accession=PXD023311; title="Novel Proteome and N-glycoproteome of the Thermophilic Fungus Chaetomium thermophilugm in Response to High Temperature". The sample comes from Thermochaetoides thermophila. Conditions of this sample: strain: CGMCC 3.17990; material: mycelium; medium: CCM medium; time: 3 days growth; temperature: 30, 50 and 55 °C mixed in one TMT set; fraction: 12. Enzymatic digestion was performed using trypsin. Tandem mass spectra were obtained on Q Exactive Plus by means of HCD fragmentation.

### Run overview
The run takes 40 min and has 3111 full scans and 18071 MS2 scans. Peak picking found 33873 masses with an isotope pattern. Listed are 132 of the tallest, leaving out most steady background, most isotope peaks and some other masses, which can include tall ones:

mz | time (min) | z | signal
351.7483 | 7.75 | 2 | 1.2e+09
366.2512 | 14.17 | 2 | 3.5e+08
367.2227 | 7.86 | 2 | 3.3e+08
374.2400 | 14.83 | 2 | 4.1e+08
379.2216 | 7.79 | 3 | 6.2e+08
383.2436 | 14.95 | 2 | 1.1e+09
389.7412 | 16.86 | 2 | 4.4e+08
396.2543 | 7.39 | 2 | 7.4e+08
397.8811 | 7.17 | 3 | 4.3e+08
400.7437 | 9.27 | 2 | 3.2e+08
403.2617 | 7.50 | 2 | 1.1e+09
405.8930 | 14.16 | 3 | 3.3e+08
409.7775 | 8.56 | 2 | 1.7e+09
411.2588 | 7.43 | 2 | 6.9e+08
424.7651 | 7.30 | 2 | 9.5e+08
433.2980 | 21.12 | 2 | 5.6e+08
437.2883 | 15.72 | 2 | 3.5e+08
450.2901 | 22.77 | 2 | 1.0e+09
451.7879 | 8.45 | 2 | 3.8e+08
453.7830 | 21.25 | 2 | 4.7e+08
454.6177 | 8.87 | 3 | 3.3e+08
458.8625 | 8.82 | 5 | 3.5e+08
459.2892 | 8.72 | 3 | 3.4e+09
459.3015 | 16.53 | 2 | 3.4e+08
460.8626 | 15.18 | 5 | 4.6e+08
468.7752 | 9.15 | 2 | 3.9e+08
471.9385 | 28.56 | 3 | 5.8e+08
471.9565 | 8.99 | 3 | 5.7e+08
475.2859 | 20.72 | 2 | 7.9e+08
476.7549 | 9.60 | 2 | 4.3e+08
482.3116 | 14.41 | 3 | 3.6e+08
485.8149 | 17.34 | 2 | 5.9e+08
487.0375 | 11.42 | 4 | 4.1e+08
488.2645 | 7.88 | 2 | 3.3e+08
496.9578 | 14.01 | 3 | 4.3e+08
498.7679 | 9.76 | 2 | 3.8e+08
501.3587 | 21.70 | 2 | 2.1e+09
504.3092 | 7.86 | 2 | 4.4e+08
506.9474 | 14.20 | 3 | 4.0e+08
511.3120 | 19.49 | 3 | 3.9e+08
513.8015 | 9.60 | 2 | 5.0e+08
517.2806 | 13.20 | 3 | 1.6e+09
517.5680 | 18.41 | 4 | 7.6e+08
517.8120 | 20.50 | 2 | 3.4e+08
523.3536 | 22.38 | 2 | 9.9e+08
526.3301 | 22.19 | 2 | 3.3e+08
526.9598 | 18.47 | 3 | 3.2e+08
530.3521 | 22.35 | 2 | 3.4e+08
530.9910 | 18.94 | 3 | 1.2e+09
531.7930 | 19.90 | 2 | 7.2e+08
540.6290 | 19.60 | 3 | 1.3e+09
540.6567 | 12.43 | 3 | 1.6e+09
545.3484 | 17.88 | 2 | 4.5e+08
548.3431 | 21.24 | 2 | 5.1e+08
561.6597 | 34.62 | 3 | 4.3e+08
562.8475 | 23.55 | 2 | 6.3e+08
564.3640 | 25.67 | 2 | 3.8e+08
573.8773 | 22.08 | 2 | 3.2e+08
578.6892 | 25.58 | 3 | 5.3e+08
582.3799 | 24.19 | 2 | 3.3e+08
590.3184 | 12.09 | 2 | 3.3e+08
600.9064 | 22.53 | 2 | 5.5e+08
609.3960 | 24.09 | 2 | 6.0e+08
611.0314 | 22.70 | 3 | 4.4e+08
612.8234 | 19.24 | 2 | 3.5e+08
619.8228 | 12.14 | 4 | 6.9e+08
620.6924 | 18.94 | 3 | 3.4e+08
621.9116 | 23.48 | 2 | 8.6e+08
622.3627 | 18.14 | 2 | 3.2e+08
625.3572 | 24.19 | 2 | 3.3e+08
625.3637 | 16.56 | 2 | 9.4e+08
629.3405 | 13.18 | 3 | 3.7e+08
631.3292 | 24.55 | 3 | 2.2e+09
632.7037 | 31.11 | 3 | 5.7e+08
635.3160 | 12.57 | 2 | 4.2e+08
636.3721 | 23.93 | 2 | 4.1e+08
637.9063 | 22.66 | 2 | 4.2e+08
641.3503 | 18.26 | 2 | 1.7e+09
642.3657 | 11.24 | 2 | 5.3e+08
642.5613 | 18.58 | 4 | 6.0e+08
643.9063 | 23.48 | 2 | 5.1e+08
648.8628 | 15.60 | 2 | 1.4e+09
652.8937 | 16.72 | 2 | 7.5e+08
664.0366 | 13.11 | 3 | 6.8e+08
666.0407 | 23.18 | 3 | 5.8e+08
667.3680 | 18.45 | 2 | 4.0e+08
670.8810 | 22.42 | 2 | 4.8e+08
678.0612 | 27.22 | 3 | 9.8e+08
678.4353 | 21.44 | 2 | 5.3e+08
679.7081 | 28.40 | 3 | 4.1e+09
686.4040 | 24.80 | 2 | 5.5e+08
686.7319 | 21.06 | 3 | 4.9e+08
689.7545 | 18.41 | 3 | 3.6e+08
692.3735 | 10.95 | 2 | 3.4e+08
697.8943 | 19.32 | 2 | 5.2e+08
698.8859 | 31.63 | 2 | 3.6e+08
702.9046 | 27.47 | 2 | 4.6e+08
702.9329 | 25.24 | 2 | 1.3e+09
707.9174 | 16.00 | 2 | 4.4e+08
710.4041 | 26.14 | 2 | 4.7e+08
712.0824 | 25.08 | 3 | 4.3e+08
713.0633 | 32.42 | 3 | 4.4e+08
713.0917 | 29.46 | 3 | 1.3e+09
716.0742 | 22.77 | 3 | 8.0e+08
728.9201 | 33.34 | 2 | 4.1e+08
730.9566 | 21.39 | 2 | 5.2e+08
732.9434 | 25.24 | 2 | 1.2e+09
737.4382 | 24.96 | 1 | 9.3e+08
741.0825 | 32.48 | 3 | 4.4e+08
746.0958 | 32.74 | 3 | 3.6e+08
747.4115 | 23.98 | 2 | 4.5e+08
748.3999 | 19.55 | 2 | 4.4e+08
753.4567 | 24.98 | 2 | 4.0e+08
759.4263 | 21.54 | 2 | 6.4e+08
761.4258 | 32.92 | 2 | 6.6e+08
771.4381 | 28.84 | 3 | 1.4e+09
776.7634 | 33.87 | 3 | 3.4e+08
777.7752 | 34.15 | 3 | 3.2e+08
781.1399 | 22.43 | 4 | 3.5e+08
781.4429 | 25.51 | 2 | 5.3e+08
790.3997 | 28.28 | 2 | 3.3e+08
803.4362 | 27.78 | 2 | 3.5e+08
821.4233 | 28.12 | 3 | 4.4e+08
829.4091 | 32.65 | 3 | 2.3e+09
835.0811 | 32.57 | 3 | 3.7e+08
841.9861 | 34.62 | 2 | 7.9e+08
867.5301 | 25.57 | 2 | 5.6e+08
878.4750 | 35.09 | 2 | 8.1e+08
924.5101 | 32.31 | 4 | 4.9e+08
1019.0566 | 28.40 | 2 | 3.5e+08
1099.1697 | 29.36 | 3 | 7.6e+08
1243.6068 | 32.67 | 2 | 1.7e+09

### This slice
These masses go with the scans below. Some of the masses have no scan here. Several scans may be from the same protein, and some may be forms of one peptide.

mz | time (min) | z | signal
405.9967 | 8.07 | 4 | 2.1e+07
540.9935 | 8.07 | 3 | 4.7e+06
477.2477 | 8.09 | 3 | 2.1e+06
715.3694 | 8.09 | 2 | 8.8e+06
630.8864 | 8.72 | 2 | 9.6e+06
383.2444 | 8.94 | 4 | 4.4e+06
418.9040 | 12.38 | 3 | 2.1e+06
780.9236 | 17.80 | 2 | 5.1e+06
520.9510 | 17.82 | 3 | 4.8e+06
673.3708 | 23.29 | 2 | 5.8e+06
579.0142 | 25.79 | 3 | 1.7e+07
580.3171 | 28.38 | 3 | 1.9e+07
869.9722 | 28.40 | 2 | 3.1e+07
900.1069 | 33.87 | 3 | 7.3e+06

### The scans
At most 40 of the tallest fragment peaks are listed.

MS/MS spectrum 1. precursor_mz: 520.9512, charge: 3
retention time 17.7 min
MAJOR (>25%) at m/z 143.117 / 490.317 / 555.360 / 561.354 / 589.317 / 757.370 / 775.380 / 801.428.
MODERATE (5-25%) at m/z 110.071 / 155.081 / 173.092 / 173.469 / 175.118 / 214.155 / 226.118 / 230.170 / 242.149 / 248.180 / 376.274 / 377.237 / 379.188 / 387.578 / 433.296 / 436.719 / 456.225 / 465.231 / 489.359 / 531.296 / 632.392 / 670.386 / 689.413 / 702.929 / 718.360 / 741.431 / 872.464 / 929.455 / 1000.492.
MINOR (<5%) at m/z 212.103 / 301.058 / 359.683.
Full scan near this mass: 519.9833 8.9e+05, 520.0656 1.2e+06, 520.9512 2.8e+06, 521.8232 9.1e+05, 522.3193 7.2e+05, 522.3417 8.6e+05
Candidate peptides:
* [TMT6plex]-FPDEGPGAAGGK[TMT6plex] (very strong, 99%)
From: non-specific serine/threonine protein kinase (CTHT_0053150, G0SDV7, Chaetomium thermophilum)
Ions assigned: 490.317 -> y3, 775.380 -> b5, 561.354 -> y4, 757.370 -> b5-H2O, 589.317 -> b3, 433.296 -> y2, 376.274 -> y1, 929.455 -> b7, 230.170 -> whole tag, 718.360 -> b4, 689.413 -> y6, 377.237 -> b1, 632.392 -> y5, 155.081 -> int. GP, 226.118 -> int. PGA, 1000.492 -> b8, 212.103 -> int. GPG

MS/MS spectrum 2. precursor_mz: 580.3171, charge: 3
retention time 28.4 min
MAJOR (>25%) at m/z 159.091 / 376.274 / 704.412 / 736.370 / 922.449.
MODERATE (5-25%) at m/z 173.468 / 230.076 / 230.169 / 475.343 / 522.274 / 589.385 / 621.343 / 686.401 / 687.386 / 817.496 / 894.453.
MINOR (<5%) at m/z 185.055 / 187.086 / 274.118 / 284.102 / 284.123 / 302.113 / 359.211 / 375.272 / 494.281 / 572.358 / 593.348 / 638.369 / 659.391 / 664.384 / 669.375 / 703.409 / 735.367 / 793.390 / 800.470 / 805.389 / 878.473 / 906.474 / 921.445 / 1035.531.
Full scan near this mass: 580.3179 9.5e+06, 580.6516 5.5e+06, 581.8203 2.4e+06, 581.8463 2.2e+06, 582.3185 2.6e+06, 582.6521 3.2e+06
Candidate peptides:
* [TMT6plex]-EYVDWLN[Deamidated]NVK[TMT6plex] (very strong, 98%)
From: Uncharacterized protein (CTHT_0017340, G0S2I4, Chaetomium thermophilum)
Ions assigned: 736.370 -> b4, 704.412 -> y4, 376.274 -> y1, 922.449 -> b5, 159.091 -> immonium W, 475.343 -> y2, 589.385 -> y3, 621.343 -> b3, 522.274 -> b2, 687.386 -> y4-NH3, 894.453 -> a5, 230.076 -> int. N[Deamidated]N, 230.169 -> whole tag, 686.401 -> y4-H2O, 817.496 -> y5, 359.211 -> b1, 1035.531 -> b6, 593.348 -> a3, 572.358 -> y3-NH3, 302.113 -> int. DW, 494.281 -> a2, 274.118 -> int. DW-CO, 800.470 -> y5-NH3

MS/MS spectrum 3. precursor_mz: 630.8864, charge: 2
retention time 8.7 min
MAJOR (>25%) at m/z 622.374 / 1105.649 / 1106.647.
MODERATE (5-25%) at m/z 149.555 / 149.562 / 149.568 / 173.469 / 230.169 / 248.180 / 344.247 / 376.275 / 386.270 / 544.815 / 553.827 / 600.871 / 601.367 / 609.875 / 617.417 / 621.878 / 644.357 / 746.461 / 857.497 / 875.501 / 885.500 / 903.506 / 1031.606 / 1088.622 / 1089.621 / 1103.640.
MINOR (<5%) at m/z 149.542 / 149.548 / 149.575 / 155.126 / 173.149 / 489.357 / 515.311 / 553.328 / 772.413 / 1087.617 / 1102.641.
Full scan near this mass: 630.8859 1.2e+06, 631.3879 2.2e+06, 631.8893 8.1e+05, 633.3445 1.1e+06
Candidate peptides: no reliable match

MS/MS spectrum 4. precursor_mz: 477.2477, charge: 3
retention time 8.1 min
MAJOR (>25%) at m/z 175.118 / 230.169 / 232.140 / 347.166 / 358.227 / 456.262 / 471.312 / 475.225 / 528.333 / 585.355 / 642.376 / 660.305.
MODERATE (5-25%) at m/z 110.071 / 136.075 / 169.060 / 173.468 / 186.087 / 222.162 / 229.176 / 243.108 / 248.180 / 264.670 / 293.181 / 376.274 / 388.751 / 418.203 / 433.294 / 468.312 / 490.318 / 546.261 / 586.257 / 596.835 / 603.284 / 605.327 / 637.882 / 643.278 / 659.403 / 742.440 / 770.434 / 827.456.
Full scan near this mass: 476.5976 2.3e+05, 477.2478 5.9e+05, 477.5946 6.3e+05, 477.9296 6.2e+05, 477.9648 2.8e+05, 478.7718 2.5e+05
Candidate peptides:
* [TMT6plex]-QIGGGQGQGAN[Deamidated]GR (very strong, 99%)
From: non-specific serine/threonine protein kinase (CTHT_0053150, G0SDV7, Chaetomium thermophilum)
Ions assigned: 475.225 -> y5, 232.140 -> y2, 585.355 -> b4, 642.376 -> b5, 358.227 -> b1, 528.333 -> b3, 660.305 -> y7, 347.166 -> y3, 471.312 -> b2, 175.118 -> y1, 230.169 -> whole tag, 770.434 -> b6, 186.087 -> int. GQ, 418.203 -> y4, 603.284 -> y6, 586.257 -> y6-NH3, 827.456 -> b7, 742.440 -> a6, 643.278 -> y7-NH3, 243.108 -> int. GGQ

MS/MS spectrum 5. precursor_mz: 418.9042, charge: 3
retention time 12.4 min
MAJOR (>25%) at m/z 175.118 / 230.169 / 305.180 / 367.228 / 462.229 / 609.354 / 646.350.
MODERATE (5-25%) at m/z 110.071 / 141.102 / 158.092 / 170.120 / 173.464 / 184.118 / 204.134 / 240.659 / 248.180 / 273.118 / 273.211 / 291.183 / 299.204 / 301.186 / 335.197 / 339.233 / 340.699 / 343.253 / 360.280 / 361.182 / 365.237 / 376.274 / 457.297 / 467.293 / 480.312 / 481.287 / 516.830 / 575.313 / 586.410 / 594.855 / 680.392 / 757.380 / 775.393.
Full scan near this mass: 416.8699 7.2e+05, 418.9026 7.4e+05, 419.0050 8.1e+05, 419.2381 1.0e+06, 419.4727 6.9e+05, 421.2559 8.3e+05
Candidate peptides:
* [TMT6plex]-HIEALTADR (very strong, 99%)
From: Peroxisomal ATPase PEX6 (CTHT_0057860, G0SCN5, Chaetomium thermophilum)
Ions assigned: 367.228 -> b1, 230.169 -> whole tag, 462.229 -> y4, 175.118 -> y1, 646.350 -> y6, 305.180 -> b3++, 609.354 -> b3, 480.312 -> b2, 575.313 -> y5, 680.392 -> b4, 110.071 -> immonium H, 361.182 -> y3, 775.393 -> y7, 339.233 -> a1, 340.699 -> b4++, 273.118 -> y2-NH3, 757.380 -> y7-H2O, 184.118 -> b1++, 158.092 -> y1-NH3, 240.659 -> b2++

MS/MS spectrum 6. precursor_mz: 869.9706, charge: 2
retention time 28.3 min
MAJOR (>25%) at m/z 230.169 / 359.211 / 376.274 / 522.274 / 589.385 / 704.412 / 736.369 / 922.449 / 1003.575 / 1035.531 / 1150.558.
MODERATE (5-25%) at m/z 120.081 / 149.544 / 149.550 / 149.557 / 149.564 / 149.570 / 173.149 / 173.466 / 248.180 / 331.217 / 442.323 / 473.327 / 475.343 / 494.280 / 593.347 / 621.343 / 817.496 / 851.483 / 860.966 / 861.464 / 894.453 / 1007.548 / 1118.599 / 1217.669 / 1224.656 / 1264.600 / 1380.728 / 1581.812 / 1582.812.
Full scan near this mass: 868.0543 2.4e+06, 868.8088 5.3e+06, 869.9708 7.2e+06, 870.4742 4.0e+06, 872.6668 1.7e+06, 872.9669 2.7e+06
Same neutral mass as scan 2, in a different charge state and at about the same time. Recurring here: that scan's b4, b5, b6, y1, y2, y3, y4 and y5.
Candidate peptides:
* [TMT6plex]-EYVDWLN[Deamidated]NVK[TMT6plex] (very strong, 99%)
From: Uncharacterized protein (CTHT_0017340, G0S2I4, Chaetomium thermophilum)
Ions assigned: 736.369 -> b4, 589.385 -> y3, 230.169 -> whole tag, 704.412 -> y4, 1150.558 -> b7, 376.274 -> y1, 522.274 -> b2, 359.211 -> b1, 1003.575 -> y6, 922.449 -> b5, 1035.531 -> b6, 621.343 -> b3, 817.496 -> y5, 1118.599 -> y7, 475.343 -> y2, 331.217 -> a1, 861.464 -> p-NH3++, 894.453 -> a5, 860.966 -> p-H2O++, 494.280 -> a2, 1380.728 -> y9, 593.347 -> a3, 1264.600 -> b8, 1217.669 -> y8

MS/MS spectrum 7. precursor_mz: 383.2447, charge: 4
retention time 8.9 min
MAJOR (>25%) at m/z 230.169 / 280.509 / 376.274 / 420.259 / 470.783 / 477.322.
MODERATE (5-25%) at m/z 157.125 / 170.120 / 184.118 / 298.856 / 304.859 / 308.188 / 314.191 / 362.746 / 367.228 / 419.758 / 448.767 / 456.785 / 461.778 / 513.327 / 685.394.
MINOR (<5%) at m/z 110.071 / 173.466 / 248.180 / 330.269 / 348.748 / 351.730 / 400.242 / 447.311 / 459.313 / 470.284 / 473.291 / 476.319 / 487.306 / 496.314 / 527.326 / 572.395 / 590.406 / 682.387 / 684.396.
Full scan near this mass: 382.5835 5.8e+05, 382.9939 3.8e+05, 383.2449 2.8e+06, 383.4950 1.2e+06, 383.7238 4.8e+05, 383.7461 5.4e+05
Candidate peptides:
* [TMT6plex]-HK[TMT6plex]DTLTK[TMT6plex] (very strong, 99%)
From: Mitogen-activated protein kinase (CTHT_0048470, G0SB08, Chaetomium thermophilum)
Ions assigned: 420.259 -> b3++, 477.322 -> y2, 376.274 -> y1, 230.169 -> whole tag, 470.783 -> b4++, 280.509 -> b3+++, 184.118 -> b1++, 461.778 -> b4-H2O++, 362.746 -> b2++, 367.228 -> b1, 314.191 -> b4+++, 590.406 -> y3, 527.326 -> b5++, 473.291 -> int. K[TMT6plex]D, 459.313 -> y2-H2O, 572.395 -> y3-H2O, 110.071 -> immonium H

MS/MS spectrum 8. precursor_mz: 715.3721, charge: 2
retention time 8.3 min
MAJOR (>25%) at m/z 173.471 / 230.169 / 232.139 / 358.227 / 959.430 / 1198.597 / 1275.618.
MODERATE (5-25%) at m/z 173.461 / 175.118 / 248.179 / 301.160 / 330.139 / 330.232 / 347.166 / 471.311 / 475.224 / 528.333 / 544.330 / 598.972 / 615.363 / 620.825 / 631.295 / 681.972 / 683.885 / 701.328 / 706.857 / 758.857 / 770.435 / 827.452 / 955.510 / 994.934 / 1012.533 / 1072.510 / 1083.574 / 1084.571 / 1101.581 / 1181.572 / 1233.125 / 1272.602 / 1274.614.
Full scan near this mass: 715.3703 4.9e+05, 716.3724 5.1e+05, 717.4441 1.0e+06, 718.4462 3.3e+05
Same neutral mass as scan 4, in a different charge state and at about the same time. Shared peaks include scan 4's b2, b3, b6, b7, y1, y2, y3 and y5.
Candidate peptides:
* [TMT6plex]-QIGGGQGQGAN[Deamidated]GR (very strong, 99%)
From: non-specific serine/threonine protein kinase (CTHT_0053150, G0SDV7, Chaetomium thermophilum)
Ions assigned: 232.139 -> y2, 1198.597 -> b11, 358.227 -> b1, 230.169 -> whole tag, 959.430 -> y11, 706.857 -> p-NH3++, 471.311 -> b2, 1072.510 -> y12, 330.232 -> a1, 770.435 -> b6, 955.510 -> b8, 330.139 -> y3-NH3, 1084.571 -> b10 13C, 827.452 -> b7, 347.166 -> y3, 1181.572 -> b11-NH3, 1012.533 -> b9, 175.118 -> y1, 528.333 -> b3, 1083.574 -> b10, 475.224 -> y5

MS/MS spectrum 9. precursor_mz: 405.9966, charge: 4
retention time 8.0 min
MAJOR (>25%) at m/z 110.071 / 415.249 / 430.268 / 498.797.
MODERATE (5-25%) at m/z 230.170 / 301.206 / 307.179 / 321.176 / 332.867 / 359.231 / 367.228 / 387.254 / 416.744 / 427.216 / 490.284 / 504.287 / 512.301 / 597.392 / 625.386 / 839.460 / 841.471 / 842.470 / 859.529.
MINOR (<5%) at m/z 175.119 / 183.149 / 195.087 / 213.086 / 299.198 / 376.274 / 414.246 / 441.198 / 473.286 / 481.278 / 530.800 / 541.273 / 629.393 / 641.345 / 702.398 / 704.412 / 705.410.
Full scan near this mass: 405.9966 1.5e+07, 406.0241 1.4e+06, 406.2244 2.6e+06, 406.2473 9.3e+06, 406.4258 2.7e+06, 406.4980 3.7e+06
Candidate peptides:
* [TMT6plex]-ANPIHGGVNK[TMT6plex]R (very strong, 99%)
From: Glycylpeptide N-tetradecanoyltransferase (CTHT_0018070, G0S2Q3, Chaetomium thermophilum)
Ions assigned: 415.249 -> b2, 498.797 -> y7++, 110.071 -> immonium H, 430.268 -> y6++, 230.170 -> whole tag, 625.386 -> b4, 301.206 -> b1, 332.867 -> y7+++, 512.301 -> b3, 387.254 -> a2, 597.392 -> a4, 490.284 -> y7-NH3++, 859.529 -> y6, 195.087 -> int. HG, 175.119 -> y1, 629.393 -> y3-NH3

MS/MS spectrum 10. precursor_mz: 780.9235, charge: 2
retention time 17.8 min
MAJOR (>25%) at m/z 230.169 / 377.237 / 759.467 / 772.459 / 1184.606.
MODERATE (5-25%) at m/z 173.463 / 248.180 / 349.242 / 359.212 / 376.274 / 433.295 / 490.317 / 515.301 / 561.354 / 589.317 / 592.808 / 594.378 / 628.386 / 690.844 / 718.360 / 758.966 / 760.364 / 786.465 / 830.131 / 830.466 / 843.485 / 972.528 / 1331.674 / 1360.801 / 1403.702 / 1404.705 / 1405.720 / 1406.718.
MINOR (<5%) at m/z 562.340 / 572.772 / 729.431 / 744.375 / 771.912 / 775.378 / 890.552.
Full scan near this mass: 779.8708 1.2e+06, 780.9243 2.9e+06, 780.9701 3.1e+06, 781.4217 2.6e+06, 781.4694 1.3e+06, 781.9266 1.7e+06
Same neutral mass as scan 1, at another charge and at about the same time. Recurring here: scan 1's b1, b3, b4, b5, y1, y2, y3 and y4.
Candidate peptides:
* [TMT6plex]-FPDEGPGAAGGK[TMT6plex] (very strong, 99%)
From: non-specific serine/threonine protein kinase (CTHT_0053150, G0SDV7, Chaetomium thermophilum)
Ions assigned: 1184.606 -> y11, 230.169 -> whole tag, 377.237 -> b1, 589.317 -> b3, 843.485 -> y8, 972.528 -> y9, 349.242 -> a1, 786.465 -> y7, 561.354 -> y4, 490.317 -> y3, 433.295 -> y2, 376.274 -> y1, 718.360 -> b4, 592.808 -> y11++, 775.378 -> b5, 771.912 -> p-H2O++

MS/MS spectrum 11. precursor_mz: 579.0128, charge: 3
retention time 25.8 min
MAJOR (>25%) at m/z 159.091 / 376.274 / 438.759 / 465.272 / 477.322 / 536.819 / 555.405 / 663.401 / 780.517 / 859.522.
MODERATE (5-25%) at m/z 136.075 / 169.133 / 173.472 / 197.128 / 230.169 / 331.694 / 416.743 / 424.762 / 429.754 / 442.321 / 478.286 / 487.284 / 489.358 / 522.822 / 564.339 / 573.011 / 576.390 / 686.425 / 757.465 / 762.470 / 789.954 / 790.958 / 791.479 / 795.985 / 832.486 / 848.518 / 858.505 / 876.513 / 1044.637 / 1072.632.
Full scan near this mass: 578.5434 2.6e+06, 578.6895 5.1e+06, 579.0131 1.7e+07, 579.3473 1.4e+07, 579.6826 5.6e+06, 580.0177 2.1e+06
Candidate peptides:
* [TMT6plex]-RFELTPVWTK[TMT6plex] (very strong, 99%)
From: Glycylpeptide N-tetradecanoyltransferase (CTHT_0018070, G0S2Q3, Chaetomium thermophilum)
Ions assigned: 663.401 -> y3, 477.322 -> y2, 376.274 -> y1, 859.522 -> y5, 536.819 -> b7++, 438.759 -> b5++, 159.091 -> immonium W, 876.513 -> b5, 1072.632 -> b7, 762.470 -> y4, 331.694 -> b3++, 429.754 -> b5-H2O++, 487.284 -> b6++, 1044.637 -> a7, 858.505 -> b5-H2O, 169.133 -> int. PV-CO, 573.011 -> p-H2O+++, 230.169 -> whole tag, 848.518 -> a5, 197.128 -> int. PV
Probable second peptide in the scan: [TMT6plex]-VLIPQYGGTSIK[TMT6plex] (3+, m/z 578.69): 442.321 -> b2, 489.358 -> y2, 555.405 -> b3, 576.390 -> y3, 780.517 -> b5, 791.479 -> y6

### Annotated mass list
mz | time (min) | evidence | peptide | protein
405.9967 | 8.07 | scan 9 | [TMT6plex]-ANPIHGGVNK[TMT6plex]R | Glycylpeptide N-tetradecanoyltransferase (G0S2Q3)
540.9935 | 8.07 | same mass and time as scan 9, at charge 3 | [TMT6plex]-ANPIHGGVNK[TMT6plex]R | Glycylpeptide N-tetradecanoyltransferase (G0S2Q3)
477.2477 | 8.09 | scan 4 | [TMT6plex]-QIGGGQGQGAN[Deamidated]GR | non-specific serine/threonine protein kinase (G0SDV7)
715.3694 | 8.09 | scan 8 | [TMT6plex]-QIGGGQGQGAN[Deamidated]GR | non-specific serine/threonine protein kinase (G0SDV7)
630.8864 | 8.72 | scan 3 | not assigned | -
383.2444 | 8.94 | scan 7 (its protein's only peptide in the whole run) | [TMT6plex]-HK[TMT6plex]DTLTK[TMT6plex] | Mitogen-activated protein kinase (G0SB08) (rests on one peptide)
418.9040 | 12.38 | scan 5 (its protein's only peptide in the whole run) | [TMT6plex]-HIEALTADR | Peroxisomal ATPase PEX6 (G0SCN5) (rests on one peptide)
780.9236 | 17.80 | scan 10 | [TMT6plex]-FPDEGPGAAGGK[TMT6plex] | non-specific serine/threonine protein kinase (G0SDV7)
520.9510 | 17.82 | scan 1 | [TMT6plex]-FPDEGPGAAGGK[TMT6plex] | non-specific serine/threonine protein kinase (G0SDV7)
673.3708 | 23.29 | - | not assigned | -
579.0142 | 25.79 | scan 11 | [TMT6plex]-RFELTPVWTK[TMT6plex] | Glycylpeptide N-tetradecanoyltransferase (G0S2Q3)
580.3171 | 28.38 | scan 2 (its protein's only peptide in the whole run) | [TMT6plex]-EYVDWLN[Deamidated]NVK[TMT6plex] | Uncharacterized protein (G0S2I4) (rests on one peptide)
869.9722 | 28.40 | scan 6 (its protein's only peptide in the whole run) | [TMT6plex]-EYVDWLN[Deamidated]NVK[TMT6plex] | Uncharacterized protein (G0S2I4) (rests on one peptide)
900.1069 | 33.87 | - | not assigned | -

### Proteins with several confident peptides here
- Scans 1, 4, 8 and 10: 2 peptides of non-specific serine/threonine protein kinase (CTHT_0053150, G0SDV7, Chaetomium thermophilum). These scans cover residues 346-357 and 362-374 of its 421 residues.
- Scans 9 and 11: 2 peptides of Glycylpeptide N-tetradecanoyltransferase (CTHT_0018070, G0S2Q3, Chaetomium thermophilum). These scans cover residues 411-420 and 552-562 of its 578 residues.